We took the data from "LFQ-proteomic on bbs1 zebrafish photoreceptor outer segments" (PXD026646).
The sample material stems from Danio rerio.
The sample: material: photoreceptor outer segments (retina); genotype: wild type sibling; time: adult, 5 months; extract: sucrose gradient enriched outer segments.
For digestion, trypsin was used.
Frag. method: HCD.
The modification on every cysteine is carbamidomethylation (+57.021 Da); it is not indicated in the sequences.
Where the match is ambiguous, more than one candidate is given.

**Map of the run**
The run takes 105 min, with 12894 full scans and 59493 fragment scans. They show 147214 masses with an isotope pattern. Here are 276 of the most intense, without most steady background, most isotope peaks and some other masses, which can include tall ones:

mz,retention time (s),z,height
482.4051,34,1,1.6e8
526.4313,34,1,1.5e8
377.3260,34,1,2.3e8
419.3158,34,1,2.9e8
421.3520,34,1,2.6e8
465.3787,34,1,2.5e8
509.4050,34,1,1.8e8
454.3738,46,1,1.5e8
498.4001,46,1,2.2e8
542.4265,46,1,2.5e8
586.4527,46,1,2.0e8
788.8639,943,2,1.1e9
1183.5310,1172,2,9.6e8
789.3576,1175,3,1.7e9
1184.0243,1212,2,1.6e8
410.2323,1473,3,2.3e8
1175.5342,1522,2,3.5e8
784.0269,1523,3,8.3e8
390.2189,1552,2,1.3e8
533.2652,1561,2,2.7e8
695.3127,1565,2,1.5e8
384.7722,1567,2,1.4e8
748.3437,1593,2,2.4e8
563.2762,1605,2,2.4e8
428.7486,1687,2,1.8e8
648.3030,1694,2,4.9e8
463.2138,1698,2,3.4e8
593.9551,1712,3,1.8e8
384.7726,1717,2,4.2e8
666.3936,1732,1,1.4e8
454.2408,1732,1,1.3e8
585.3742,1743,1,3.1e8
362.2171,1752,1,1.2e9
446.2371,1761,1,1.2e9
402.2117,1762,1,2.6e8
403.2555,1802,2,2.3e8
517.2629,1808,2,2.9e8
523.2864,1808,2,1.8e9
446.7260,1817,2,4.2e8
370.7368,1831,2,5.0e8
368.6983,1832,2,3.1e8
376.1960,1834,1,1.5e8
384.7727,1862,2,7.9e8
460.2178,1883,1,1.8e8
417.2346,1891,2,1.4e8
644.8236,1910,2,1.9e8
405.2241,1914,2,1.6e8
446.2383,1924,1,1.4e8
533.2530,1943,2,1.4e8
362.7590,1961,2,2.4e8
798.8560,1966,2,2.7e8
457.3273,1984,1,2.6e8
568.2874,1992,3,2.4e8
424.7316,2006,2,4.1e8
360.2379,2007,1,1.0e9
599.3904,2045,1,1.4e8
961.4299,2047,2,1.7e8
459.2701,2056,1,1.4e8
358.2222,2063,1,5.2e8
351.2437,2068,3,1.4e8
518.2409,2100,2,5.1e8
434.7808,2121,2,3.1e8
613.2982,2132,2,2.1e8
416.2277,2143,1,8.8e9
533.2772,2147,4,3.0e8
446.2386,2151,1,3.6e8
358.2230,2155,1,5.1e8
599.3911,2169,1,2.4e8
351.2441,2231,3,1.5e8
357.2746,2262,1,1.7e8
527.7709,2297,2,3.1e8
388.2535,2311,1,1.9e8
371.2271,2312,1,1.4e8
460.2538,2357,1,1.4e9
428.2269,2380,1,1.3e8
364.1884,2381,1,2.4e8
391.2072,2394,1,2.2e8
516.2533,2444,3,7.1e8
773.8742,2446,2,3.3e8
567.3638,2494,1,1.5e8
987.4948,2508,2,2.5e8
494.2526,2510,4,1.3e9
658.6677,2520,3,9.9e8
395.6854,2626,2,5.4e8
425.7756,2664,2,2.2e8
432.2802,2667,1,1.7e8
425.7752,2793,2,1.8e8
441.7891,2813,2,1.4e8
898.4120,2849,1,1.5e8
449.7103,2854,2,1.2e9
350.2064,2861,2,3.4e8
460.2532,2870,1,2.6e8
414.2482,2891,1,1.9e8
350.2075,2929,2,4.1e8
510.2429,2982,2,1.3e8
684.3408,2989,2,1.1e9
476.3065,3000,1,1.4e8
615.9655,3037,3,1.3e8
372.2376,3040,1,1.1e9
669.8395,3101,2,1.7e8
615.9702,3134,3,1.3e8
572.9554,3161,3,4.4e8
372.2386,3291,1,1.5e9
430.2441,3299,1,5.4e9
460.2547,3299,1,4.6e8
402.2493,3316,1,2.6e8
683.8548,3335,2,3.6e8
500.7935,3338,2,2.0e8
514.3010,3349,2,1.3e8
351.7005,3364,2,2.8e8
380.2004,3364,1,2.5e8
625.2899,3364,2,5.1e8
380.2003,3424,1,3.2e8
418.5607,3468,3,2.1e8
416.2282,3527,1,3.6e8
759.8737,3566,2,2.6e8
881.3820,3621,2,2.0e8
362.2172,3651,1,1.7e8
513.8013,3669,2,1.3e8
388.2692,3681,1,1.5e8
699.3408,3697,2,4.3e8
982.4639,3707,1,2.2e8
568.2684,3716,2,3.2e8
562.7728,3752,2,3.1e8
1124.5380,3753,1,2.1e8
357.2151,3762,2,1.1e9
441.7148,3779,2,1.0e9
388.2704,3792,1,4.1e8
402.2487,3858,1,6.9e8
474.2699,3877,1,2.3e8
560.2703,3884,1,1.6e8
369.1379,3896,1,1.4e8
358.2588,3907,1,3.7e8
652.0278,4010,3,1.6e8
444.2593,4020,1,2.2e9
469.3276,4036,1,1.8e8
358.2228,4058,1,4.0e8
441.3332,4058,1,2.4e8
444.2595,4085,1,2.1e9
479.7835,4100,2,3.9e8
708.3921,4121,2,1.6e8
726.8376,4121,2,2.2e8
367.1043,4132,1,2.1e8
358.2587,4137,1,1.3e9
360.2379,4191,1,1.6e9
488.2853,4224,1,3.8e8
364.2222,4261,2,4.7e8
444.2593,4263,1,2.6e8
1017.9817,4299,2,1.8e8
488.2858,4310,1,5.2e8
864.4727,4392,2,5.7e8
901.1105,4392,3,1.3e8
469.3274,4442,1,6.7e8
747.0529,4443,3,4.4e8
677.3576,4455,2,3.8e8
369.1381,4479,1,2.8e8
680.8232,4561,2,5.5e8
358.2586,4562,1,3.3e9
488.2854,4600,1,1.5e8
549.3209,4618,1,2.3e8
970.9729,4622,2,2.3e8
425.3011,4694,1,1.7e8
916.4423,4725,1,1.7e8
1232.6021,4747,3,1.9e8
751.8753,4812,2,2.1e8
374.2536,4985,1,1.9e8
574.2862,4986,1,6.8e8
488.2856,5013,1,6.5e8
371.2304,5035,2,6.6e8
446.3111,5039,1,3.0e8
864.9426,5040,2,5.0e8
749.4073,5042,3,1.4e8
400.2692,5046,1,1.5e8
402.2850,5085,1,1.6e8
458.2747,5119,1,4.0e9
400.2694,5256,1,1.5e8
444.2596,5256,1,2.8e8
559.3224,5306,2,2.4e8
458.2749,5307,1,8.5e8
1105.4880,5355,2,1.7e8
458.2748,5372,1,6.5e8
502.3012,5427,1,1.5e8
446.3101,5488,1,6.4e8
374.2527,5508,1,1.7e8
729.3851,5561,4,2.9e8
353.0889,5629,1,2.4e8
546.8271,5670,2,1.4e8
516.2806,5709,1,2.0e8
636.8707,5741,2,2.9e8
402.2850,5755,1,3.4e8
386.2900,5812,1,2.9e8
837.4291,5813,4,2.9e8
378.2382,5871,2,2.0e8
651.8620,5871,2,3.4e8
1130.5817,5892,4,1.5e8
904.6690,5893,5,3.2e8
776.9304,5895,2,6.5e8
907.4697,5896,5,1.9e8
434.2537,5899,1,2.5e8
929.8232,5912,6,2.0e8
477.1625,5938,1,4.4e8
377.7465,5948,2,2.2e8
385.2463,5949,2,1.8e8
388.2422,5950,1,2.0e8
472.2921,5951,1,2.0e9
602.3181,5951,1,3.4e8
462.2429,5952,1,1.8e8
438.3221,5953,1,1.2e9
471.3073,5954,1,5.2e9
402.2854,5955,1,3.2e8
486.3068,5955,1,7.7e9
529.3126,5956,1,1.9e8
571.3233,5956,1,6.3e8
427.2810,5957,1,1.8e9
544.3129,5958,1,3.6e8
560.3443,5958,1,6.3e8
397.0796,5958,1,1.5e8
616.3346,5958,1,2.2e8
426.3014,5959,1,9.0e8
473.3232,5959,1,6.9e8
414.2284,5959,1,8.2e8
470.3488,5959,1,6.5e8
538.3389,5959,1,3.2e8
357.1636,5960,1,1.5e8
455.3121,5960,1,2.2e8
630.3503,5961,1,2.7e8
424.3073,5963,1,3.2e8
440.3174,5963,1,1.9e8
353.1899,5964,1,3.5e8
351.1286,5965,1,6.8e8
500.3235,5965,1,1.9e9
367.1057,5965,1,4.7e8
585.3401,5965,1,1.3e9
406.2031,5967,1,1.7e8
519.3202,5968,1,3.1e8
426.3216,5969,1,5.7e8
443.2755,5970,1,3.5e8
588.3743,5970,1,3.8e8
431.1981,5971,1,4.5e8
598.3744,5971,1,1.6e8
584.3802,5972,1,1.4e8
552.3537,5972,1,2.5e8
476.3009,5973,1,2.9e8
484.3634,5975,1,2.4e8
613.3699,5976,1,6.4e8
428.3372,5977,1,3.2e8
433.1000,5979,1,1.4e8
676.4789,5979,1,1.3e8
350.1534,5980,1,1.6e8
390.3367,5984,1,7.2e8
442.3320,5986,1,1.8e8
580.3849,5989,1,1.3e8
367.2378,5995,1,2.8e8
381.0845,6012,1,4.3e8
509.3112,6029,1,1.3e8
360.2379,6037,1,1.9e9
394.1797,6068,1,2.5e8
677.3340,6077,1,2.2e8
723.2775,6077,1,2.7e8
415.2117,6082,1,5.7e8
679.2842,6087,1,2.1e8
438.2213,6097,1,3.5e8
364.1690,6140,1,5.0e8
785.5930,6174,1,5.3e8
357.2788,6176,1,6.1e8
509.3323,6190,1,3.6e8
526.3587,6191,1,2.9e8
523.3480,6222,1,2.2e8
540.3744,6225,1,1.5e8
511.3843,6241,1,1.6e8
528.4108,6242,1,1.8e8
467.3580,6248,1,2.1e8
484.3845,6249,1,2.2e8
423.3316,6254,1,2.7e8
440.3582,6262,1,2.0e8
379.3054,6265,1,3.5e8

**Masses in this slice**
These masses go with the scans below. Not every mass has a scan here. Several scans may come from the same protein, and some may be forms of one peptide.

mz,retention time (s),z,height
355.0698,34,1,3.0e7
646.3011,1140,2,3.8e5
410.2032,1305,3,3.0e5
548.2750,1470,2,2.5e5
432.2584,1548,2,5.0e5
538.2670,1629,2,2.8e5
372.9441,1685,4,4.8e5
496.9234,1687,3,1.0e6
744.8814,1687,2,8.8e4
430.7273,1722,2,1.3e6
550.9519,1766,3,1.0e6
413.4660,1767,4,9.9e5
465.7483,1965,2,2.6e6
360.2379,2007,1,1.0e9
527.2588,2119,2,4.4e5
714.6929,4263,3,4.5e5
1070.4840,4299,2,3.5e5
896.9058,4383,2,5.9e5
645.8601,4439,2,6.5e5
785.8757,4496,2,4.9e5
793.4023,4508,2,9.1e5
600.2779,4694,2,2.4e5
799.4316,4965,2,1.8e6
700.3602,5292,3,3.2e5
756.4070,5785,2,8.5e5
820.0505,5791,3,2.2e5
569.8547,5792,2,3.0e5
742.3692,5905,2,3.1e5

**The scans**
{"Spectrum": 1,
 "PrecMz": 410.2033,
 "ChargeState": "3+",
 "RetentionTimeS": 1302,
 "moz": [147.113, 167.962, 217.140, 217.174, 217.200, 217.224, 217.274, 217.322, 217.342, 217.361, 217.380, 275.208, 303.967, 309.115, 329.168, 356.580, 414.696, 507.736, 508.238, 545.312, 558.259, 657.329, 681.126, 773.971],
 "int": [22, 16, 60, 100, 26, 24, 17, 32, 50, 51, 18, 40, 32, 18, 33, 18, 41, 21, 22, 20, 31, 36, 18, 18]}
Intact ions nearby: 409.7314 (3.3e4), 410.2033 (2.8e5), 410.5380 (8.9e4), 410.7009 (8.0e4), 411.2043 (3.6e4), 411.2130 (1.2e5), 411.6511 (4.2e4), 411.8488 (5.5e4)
Ions assigned: y1 +K (147.113); y2 +K (275.208); y7++ (414.696); y8++ +W (507.736); y9++ +T (558.259); y8++ isotope (508.238)
Top candidate: LTWHEDGDKK
Estimated confidence: almost certain

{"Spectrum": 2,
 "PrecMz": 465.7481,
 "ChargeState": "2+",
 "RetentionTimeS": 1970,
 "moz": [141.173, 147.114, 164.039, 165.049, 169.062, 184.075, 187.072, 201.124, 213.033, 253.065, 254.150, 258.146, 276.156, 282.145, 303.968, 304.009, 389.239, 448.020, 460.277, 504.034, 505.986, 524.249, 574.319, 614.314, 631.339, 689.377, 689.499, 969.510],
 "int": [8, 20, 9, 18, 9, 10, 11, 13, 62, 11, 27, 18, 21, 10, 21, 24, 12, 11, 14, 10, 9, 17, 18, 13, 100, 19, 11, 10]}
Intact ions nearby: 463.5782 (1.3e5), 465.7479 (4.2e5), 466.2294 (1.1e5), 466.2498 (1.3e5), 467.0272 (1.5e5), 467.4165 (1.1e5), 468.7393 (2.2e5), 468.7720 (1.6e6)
Ions assigned: y1 +K (147.114); y2 +E (276.156); y3 +L (389.239); y4 +A (460.277); y5 +N (574.319); y6 +G (631.339); b2 +EG (187.072); y2-H2O (258.146); y6-NH3 (614.314); b2-H2O (169.062); b3-H2O (282.145); b6-H2O (524.249)
Top candidate: EGIGNALEK
Estimated confidence: almost certain

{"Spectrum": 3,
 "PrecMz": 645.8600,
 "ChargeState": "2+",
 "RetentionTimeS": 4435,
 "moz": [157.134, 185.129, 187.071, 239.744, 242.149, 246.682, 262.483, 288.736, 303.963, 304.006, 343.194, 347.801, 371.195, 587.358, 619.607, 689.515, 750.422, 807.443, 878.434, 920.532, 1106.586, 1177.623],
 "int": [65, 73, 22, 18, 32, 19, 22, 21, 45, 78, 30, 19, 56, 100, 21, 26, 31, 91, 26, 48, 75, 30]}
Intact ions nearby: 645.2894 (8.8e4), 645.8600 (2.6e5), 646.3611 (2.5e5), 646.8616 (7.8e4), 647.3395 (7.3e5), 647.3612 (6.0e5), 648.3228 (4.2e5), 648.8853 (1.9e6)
Ions assigned: y5 (587.358); y6 +Y (750.422); y7 +G (807.443); y8 +I (920.532); y10 +GE (1106.586); y11 +A (1177.623); b2 +IA (185.129); b3 +G (242.149); b4 +E (371.195); a2 (157.134); int(GE) (187.071)
Top candidate: IAGEIGYPVMIK
Estimated confidence: almost certain

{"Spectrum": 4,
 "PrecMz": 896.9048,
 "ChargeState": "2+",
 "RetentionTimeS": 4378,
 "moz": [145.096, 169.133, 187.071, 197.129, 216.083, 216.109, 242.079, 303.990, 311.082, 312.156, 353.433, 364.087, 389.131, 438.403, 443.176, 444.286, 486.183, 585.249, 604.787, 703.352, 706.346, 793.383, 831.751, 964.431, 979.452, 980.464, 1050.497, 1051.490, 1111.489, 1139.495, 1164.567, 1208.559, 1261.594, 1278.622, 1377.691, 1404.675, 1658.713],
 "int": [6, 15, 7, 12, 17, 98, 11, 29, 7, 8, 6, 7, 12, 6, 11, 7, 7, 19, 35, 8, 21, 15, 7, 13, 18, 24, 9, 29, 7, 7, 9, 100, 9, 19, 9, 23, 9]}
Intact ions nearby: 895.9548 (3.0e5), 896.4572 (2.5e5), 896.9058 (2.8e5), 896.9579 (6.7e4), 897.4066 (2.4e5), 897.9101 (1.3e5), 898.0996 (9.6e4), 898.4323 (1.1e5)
Ions assigned: y6 (706.346); y8 +EE (964.431); y9 +F (1111.489); y10 +P (1208.559); y10++ (604.787); y12 +PV (1404.675); b4 (389.131); b5 +P (486.183); b6 +V (585.249); b3-H2O (242.079)
Top candidate: DSGEPVPFEEPAESFR
Estimated confidence: highly likely

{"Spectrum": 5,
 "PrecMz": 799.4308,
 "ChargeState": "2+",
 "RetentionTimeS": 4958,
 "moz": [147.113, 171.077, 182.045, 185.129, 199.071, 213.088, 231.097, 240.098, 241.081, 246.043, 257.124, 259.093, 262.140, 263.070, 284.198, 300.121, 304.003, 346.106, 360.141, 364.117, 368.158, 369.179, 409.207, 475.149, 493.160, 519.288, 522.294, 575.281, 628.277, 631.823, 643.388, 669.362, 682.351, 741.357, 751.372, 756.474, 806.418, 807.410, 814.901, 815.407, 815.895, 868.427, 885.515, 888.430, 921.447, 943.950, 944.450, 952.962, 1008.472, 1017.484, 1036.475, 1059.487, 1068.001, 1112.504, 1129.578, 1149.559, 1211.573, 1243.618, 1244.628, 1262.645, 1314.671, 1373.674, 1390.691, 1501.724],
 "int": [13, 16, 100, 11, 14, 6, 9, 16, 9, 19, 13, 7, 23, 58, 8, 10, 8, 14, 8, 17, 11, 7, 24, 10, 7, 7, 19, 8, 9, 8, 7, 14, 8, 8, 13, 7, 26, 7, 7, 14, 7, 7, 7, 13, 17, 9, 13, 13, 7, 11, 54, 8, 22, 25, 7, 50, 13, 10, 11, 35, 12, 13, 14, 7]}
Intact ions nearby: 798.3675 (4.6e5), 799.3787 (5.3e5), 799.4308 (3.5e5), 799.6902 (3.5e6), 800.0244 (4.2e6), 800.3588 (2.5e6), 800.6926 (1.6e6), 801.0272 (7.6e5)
Ions assigned: y5 (643.388); y6 +L (756.474); y7 +E (885.515); y9 +DE (1129.578); y10 +N (1243.618); y11 +A (1314.671); b2 +LA (185.129); b3 +V (284.198); y10 isotope (1244.628)
Top candidate: LAVANDEELNQLLR
Estimated confidence: highly likely
Probably co-isolated: EGTVVDEWYSLSGR (2+), giving y5 (519.288); y6 (682.351); y7 (868.427); y9 (1112.504); y10 (1211.573)

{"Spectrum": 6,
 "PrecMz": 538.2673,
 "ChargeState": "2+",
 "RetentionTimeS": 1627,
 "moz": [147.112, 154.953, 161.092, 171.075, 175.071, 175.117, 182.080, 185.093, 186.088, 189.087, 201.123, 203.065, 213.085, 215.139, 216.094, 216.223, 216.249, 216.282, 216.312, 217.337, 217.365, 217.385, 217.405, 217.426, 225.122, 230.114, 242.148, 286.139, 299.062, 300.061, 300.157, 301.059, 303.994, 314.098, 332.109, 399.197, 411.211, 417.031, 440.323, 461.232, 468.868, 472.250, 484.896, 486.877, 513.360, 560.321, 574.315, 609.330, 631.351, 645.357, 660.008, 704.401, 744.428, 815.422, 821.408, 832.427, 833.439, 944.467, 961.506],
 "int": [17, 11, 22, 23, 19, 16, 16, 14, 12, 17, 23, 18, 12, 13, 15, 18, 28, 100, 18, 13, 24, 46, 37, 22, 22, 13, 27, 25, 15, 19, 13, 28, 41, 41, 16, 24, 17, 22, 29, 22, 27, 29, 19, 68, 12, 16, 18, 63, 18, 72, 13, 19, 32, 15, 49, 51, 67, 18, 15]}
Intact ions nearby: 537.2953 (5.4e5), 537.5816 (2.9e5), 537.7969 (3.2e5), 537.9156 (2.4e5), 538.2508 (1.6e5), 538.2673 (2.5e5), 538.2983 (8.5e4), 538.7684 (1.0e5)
Ions assigned: y1 +K (147.112); y4 +DAQ (461.232); y5 +L (574.315); y6 +A (645.357); b2 +DS (203.065); b3 +E (332.109); b3-H2O (314.098); a2 (175.071)
Top candidate: DSEVALDAQK
Estimated confidence: almost certain

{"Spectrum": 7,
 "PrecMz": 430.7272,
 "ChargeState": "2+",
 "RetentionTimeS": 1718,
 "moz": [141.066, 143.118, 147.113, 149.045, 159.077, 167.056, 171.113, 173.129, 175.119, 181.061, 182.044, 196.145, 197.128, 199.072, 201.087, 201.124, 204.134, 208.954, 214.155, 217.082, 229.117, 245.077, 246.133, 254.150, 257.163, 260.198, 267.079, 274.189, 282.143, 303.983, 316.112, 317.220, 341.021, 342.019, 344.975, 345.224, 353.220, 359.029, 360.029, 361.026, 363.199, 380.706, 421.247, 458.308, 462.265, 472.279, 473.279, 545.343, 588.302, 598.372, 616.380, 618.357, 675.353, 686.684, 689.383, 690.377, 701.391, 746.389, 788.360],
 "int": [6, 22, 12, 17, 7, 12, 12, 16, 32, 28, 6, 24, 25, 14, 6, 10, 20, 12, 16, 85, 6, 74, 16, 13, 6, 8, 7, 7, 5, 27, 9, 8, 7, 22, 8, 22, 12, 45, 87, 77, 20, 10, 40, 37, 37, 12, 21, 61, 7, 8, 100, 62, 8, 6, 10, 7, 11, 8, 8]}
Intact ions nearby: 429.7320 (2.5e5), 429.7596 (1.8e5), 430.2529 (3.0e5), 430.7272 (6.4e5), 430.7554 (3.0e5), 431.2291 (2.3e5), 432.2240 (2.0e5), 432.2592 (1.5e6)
Ions assigned: y1 +R (175.119); y2 +V (274.189); y3 +A (345.224); y4 +L (458.308); y5 +S (545.343); y6 +A (616.380); b2 +DE (245.077); b3 +A (316.112); y2-NH3 (257.163); y6-H2O (598.372); a2 (217.082)
Top candidate: DEASLAVR
Estimated confidence: almost certain

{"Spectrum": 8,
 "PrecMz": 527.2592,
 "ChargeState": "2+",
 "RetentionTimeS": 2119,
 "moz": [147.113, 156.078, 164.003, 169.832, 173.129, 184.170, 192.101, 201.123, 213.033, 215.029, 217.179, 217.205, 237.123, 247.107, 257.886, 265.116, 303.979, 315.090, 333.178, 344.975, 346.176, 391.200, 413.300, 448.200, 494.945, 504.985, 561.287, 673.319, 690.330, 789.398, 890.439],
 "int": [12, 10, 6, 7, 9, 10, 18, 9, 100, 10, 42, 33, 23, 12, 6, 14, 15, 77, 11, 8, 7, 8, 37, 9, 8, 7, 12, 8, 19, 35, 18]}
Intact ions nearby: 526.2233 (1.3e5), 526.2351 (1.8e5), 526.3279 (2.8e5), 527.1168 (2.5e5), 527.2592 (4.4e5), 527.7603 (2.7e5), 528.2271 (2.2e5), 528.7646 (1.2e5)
Ions assigned: y1 +K (147.113); y3 +GE (333.178); y4 +D (448.200); y5 +I (561.287); y6 +E (690.330); y7 +V (789.398); y8 +T (890.439); b2 +YT (265.116); b2-H2O (247.107); b3-H2O (346.176); a2 (237.123)
Top candidate: YTVEIDGEK
Estimated confidence: almost certain

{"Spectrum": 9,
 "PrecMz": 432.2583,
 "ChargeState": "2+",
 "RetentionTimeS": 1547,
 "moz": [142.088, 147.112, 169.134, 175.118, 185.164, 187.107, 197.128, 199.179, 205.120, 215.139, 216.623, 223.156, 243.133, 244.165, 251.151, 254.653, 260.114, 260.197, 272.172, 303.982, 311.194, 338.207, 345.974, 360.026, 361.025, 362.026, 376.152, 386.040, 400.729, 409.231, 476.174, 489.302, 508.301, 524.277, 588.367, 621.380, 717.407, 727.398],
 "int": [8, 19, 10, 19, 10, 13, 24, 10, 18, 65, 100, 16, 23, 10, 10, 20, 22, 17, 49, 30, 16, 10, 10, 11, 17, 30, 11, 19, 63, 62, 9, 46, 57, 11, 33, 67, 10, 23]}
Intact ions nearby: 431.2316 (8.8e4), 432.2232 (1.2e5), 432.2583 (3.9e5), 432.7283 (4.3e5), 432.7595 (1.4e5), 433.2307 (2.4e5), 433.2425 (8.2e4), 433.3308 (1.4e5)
Ions assigned: y1 +R (175.118); y2 +P (272.172); y3 +H (409.231); y4 +V (508.301); y4++ (254.653); y5 +I (621.380); y5++ (311.194); b2 +EI (243.133); b3-H2O (338.207); a2 (215.139)
Top candidate: EIIVHPR
Estimated confidence: almost certain

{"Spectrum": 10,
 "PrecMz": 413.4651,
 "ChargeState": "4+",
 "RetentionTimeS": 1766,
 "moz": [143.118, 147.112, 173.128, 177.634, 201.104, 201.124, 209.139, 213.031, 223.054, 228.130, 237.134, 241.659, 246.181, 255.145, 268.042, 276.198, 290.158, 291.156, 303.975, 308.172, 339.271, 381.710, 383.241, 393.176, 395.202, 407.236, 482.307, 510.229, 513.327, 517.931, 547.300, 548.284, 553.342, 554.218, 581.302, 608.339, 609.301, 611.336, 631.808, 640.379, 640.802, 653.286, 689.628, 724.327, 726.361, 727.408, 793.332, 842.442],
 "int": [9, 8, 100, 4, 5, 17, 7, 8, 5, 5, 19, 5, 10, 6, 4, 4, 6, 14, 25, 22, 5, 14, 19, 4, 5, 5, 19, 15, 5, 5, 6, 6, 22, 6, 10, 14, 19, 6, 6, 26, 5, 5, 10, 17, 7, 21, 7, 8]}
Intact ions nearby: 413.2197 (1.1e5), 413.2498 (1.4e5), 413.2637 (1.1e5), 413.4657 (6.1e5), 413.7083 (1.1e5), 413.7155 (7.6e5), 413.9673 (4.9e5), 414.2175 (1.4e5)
Ions assigned: y1 +K (147.112); y2 +V (246.181); y3 +H (383.241); y4 +V (482.307); y4++ (241.659); y5 +A (553.342); y6 +S (640.379); y7 +S (727.408); y8 +D (842.442); b2 +TV (201.124); y12-H2O++ (631.808); a2 (173.128); int(VH-CO) (209.139); int(VH) (237.134); int(AVH) (308.172); int(AVHS) (395.202)
Top candidate: TVAVHSDVDSSAVHVK
Estimated confidence: almost certain

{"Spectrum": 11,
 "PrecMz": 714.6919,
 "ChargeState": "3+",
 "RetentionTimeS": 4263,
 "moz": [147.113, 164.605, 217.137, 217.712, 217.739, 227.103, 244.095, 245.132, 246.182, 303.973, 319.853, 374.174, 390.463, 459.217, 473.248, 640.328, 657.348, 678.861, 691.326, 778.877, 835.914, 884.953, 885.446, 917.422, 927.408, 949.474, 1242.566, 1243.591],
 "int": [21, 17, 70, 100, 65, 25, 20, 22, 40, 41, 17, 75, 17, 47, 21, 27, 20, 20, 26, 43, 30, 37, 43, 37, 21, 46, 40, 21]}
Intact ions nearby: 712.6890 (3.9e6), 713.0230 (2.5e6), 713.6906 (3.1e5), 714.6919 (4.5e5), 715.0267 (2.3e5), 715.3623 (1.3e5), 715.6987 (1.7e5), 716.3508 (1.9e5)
Ions assigned: y1 +K (147.113); y2 +V (246.182); y7 (691.326); y9 +PE (917.422); y9++ (459.217); y15++ (778.877); y17++ +VL (884.953); y18++ +E (949.474); b2 +ML (245.132); b3 +E (374.174); b4 +V (473.248); a2 (217.137); int(PE) (227.103)
Top candidate: MLEVLGEKPDLPEGASDDVK
Estimated confidence: highly likely

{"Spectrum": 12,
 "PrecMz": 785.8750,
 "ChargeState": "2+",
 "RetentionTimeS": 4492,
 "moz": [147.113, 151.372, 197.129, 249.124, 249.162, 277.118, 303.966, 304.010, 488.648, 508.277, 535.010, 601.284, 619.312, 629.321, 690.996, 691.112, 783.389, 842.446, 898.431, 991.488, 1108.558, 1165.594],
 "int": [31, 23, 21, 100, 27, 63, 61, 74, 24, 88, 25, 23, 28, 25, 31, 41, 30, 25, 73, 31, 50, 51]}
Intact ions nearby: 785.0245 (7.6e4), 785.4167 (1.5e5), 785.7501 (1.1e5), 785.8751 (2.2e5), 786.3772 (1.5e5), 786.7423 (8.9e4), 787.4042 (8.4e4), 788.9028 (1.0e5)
Ions assigned: y1 +K (147.113); y4 +PTY (508.277); y7 +DFQ (898.431); y9 +PL (1108.558); y10 +G (1165.594); b2 +FE (277.118); y5-NH3 (619.312); a2 (249.124)
Top candidate: FEEGPLDFQPTYK
Estimated confidence: almost certain

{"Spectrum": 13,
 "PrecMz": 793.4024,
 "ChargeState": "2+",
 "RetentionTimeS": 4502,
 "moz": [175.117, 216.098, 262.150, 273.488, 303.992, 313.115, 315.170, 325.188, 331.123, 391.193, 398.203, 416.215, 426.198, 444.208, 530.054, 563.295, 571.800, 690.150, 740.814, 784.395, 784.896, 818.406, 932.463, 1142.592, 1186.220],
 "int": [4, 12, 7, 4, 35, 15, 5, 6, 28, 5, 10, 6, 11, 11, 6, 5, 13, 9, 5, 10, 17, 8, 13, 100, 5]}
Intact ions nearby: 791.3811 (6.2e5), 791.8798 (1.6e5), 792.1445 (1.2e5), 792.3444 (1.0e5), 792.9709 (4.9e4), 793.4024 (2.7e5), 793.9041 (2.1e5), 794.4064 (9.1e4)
Ions assigned: y1 +R (175.117); y2 +S (262.150); y3 +E (391.193); y7 (818.406); y8 +N (932.463); y10 +PI (1142.592); y10++ (571.800); b2 +QS (216.098); b3 +D (331.123); b4 +I (444.208); b3-H2O (313.115); b4-H2O (426.198); a4 (416.215); prec-H2O++ (784.395); int(PIN) (325.188); prec-H2O++ isotope (784.896)
Top candidate: QSDIPINGWAIESR
Estimated confidence: almost certain

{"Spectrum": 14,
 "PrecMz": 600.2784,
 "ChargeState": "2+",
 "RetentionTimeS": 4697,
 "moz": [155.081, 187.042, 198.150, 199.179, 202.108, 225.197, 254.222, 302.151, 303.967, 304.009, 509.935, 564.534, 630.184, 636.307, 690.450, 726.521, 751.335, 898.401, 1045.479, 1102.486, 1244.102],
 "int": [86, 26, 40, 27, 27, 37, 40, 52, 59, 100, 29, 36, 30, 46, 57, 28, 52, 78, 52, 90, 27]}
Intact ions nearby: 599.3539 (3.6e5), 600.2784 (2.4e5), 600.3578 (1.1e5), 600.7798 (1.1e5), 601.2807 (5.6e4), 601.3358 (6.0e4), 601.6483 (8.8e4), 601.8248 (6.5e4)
Ions assigned: y5 (636.307); y6 +D (751.335); y7 +F (898.401); y8 +F (1045.479); y9 +G (1102.486); b2 +PG (155.081); b3 +F (302.151)
Top candidate: PGFFDFEGQR
Estimated confidence: almost certain

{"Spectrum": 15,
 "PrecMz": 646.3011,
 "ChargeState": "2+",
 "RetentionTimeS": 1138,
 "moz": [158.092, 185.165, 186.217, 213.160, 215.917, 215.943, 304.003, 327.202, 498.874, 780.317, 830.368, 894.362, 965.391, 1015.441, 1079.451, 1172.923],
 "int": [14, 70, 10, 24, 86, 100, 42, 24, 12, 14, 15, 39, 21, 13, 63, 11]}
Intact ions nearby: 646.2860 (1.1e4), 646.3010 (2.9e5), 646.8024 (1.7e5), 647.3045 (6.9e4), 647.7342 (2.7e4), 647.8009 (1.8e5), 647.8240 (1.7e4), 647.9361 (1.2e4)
Ions assigned: y7 (780.317); y8 +N (894.362); y9 +A (965.391); y10 +N (1079.451); b2 +VL (213.160); b3 +N (327.202); y8-CH4SO (830.368); y10-CH4SO (1015.441); a2 (185.165)
Top candidate: VLNANNDAAM(+15.99)DK
Estimated confidence: highly likely

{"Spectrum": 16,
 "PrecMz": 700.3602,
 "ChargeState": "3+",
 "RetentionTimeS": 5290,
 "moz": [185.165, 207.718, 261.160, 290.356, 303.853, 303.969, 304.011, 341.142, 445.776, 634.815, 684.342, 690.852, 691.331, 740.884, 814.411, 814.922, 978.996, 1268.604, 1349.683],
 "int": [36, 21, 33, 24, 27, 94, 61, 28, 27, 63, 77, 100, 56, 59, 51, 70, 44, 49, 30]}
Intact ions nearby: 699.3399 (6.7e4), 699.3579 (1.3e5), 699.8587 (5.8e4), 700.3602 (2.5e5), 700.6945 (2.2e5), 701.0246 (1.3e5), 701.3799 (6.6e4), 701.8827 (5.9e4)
Ions assigned: y11 (1268.604); y12++ +V (684.342); y13++ +L (740.884); y14++ +F (814.411); y17++ +TDL (978.996); b4-H2O (341.142); int(LF) (261.160)
Top candidate: AATDLFLVYVDTGRTEEAK
Estimated confidence: highly likely

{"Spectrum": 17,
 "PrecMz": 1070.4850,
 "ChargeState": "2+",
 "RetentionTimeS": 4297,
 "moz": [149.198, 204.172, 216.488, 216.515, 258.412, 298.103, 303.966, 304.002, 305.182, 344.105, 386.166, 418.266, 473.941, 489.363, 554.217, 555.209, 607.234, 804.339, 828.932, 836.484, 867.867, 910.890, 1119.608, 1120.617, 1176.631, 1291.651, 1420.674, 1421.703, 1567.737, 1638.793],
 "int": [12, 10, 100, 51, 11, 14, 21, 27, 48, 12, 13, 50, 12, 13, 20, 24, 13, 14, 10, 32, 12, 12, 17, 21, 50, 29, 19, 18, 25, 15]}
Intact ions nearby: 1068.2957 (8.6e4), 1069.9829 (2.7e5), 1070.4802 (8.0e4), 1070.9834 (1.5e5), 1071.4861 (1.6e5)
Ions assigned: y3 +SAK (305.182); y4 +L (418.266); y8 (836.484); y11 +PGE (1119.608); y12 +G (1176.631); y13 +D (1291.651); y14 +E (1420.674); y15 +M(+15.99) (1567.737); y16 +A (1638.793); b3-H2O (298.103); b6-H2O (554.217); b6-NH3 (555.209); y11 isotope (1120.617)
Top candidate: EADANAM(+15.99)EDGPGEGFTILSAK isolated at M+1
Estimated confidence: highly likely

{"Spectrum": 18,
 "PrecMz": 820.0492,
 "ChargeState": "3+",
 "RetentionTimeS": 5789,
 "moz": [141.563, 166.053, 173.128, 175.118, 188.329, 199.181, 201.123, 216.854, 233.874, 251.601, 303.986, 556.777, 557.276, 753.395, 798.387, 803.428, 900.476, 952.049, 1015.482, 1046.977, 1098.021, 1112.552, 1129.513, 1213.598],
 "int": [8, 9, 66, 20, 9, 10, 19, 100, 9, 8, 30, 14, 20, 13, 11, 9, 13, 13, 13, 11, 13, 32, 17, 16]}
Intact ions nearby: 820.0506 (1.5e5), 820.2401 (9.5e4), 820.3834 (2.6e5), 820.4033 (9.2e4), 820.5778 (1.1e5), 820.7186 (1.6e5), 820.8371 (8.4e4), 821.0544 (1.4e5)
Ions assigned: y1 +R (175.118); y6 (753.395); y7 +F (900.476); y9 +PD (1112.552); y9++ (556.777); y10 +T (1213.598); y20++ (1129.513); b2 +SL (201.123); a2 (173.128); y9++ isotope (557.276)
Top candidate: SLTGM(+15.99)LDTHTGDTPDFGNFFLR
Estimated confidence: highly likely

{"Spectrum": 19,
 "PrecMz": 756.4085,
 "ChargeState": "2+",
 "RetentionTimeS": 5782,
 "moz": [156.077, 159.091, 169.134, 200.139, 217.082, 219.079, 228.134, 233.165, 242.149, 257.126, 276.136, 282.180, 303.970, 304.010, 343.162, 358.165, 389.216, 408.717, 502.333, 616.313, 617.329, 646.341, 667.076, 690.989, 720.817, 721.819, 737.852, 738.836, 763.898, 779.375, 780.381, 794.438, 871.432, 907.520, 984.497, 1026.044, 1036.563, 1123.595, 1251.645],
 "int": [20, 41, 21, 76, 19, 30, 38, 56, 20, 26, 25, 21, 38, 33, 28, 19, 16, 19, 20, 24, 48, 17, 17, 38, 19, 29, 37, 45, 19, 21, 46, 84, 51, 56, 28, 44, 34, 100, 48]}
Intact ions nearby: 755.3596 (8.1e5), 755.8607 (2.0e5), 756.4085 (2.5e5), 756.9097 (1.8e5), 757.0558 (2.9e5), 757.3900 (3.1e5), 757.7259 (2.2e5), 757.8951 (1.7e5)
Ions assigned: y4 (502.333); y6 +YE (794.438); y7 +I (907.520); y8 +E (1036.563); y9 +S (1123.595); y10 +Q (1251.645); b3 +FLQ (389.216); y10-H2O++ (617.329); a2 (233.165)
Top candidate: FLQSEIYETLLR
Estimated confidence: almost certain

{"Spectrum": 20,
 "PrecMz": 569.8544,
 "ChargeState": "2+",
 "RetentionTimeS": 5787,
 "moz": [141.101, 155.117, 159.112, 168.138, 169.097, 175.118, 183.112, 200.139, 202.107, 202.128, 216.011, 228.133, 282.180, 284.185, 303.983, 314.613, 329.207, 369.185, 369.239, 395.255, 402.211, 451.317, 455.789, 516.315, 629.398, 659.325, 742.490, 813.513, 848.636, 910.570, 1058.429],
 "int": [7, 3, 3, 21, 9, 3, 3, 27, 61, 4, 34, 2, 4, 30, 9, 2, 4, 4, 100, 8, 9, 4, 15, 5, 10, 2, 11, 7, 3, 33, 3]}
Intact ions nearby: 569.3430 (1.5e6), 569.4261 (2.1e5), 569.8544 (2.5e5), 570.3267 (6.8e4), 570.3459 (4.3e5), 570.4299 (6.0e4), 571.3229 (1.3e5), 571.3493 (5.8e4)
Ions assigned: y1 +R (175.118); y4 +EVL (516.315); y5 +I (629.398); y6 +I (742.490); y7 +A (813.513); y8 +P (910.570); y8++ (455.789); b2 +NI (228.133); a2 (200.139); int(IPA) (282.180)
Top candidate: NIPAIIEVLR isolated at M+1
Estimated confidence: almost certain

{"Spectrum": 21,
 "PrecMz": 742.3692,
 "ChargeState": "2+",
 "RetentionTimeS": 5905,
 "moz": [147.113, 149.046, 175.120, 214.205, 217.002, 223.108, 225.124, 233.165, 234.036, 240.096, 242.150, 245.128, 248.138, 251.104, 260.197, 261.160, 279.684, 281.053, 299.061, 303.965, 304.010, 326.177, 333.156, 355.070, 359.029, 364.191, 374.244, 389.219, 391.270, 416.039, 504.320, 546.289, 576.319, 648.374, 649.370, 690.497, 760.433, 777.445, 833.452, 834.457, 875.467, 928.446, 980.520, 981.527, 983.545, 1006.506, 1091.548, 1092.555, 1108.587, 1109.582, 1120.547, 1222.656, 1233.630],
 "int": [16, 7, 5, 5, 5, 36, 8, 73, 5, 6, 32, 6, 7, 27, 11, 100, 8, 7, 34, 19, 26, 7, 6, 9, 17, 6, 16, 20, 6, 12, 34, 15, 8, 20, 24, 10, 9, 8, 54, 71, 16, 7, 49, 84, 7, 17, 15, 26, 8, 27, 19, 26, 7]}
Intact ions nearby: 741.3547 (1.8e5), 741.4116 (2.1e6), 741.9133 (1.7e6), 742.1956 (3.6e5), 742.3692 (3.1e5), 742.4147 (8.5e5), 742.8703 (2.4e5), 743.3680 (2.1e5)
Ions assigned: y1 +K (147.113); y2 +I (260.197); y5 +MNA (576.319); y7 +AI (760.433); y8 +D (875.467); y9 +M (1006.506); y10 +N (1120.547); y11 +L (1233.630); b2 +SY (251.104); b3 +L (364.191); a2 (223.108)
Top candidate: SYLNMDAIMNAIK
Estimated confidence: almost certain

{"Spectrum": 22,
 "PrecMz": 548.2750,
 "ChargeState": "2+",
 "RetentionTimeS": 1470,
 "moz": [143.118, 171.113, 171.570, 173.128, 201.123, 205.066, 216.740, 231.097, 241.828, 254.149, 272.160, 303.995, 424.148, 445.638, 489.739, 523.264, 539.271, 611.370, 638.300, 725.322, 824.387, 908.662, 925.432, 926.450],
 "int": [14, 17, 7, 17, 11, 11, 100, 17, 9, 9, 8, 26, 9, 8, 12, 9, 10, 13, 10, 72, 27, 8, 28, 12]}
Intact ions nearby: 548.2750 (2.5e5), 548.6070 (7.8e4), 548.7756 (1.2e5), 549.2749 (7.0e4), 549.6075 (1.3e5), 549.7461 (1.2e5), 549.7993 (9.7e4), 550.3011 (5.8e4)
Ions assigned: y7 (725.322); y8 +V (824.387); y9 +T (925.432); b2 +IG (171.113); b3 +T (272.160); b3-H2O (254.149); a2 (143.118); prec-H2O++ (539.271)
Top candidate: IGTVAM(+15.99)SSSAR
Estimated confidence: highly likely

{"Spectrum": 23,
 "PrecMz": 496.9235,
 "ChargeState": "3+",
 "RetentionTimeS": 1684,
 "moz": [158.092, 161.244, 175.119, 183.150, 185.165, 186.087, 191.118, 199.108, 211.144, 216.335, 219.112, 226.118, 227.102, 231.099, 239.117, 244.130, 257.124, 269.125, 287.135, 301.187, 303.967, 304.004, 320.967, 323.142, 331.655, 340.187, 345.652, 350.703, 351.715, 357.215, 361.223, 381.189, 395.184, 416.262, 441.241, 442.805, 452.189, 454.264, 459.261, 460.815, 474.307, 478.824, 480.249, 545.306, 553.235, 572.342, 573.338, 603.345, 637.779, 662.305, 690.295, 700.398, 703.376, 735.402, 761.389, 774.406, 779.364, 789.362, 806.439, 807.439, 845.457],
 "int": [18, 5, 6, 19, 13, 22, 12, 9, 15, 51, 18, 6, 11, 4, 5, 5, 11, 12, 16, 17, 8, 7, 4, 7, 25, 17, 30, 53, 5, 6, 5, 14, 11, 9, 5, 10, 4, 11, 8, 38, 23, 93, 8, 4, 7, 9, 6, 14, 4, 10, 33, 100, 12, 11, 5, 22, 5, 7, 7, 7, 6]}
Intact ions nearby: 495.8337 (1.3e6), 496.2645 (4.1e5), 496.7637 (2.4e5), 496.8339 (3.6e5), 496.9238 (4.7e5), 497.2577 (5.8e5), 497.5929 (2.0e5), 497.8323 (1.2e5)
Ions assigned: y1 +R (175.119); y3 +VS (361.223); y4 +I (474.307); y5 +E (603.345); y6 +P (700.398); y6++ (350.703); b5 (553.235); b6 +H (690.295); b6++ (345.652); b7 +V (789.362); b7++ (395.184); y1-NH3 (158.092); a6 (662.305); int(PEI) (340.187); int(GHEQ) (452.189)
Top candidate: TGHEQHVPEIVSR
Estimated confidence: almost certain

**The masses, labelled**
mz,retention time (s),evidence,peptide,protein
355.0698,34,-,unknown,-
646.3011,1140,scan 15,VLNANNDAAM(+15.99)DK,lrpprc
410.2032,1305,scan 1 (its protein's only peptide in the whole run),LTWHEDGDKK,cbx5 (rests on one peptide)
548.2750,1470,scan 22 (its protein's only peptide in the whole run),IGTVAM(+15.99)SSSAR,med20 (rests on one peptide)
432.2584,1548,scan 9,EIIVHPR,pcca
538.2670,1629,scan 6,DSEVALDAQK,lrpprc
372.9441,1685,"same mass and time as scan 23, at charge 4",TGHEQHVPEIVSR,lrpprc
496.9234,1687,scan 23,TGHEQHVPEIVSR,lrpprc
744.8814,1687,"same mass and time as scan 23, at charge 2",TGHEQHVPEIVSR,lrpprc
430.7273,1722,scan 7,DEASLAVR,lrpprc
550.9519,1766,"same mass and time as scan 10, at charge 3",TVAVHSDVDSSAVHVK,pcca
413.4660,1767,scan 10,TVAVHSDVDSSAVHVK,pcca
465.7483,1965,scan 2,EGIGNALEK,macroh2a2
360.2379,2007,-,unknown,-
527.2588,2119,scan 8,YTVEIDGEK,pcca
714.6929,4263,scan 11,MLEVLGEKPDLPEGASDDVK,gsna
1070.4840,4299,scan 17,EADANAM(+15.99)EDGPGEGFTILSAK isolated at M+1,macroh2a2
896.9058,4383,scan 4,DSGEPVPFEEPAESFR,lrpprc
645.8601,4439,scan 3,IAGEIGYPVMIK,pcca
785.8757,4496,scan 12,FEEGPLDFQPTYK,inpp5ka
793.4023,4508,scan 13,QSDIPINGWAIESR,pcca
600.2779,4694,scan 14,PGFFDFEGQR,acbd6
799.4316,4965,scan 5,LAVANDEELNQLLR,macroh2a2
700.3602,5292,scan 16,AATDLFLVYVDTGRTEEAK,lrpprc
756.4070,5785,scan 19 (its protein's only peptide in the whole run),FLQSEIYETLLR,si:ch211-152p11.4 (rests on one peptide)
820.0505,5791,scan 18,SLTGM(+15.99)LDTHTGDTPDFGNFFLR,lrpprc
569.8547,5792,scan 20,NIPAIIEVLR isolated at M+1,lrpprc
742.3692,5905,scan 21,SYLNMDAIMNAIK,pcca

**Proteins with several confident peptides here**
- Scans 2, 5 and 17: 3 peptides of Core histone macro-H2A.2 isoform X1 (macroh2a2, A0AC58H129). These scans cover residues 83-96, 164-184 and 222-230 of its 367 residues.
- Scans 3, 8, 9, 10, 13 and 21: 6 peptides of Propionyl-CoA carboxylase alpha chain, mitochondrial (pcca, Q6DGE2). These scans cover residues 70-85, 101-113, 189-200, 367-380, 468-474 and 562-570 of its 709 residues.
- Scans 4, 6, 7, 15, 16, 18, 20 and 23: 8 peptides of Leucine-rich PPR motif-containing protein, mitochondrial (lrpprc, A0A8N1TT16). These scans cover residues 88-95, 334-346, 379-400, 476-485, 768-777, 1262-1273, 1290-1308 and 1402-1417 of its 1436 residues.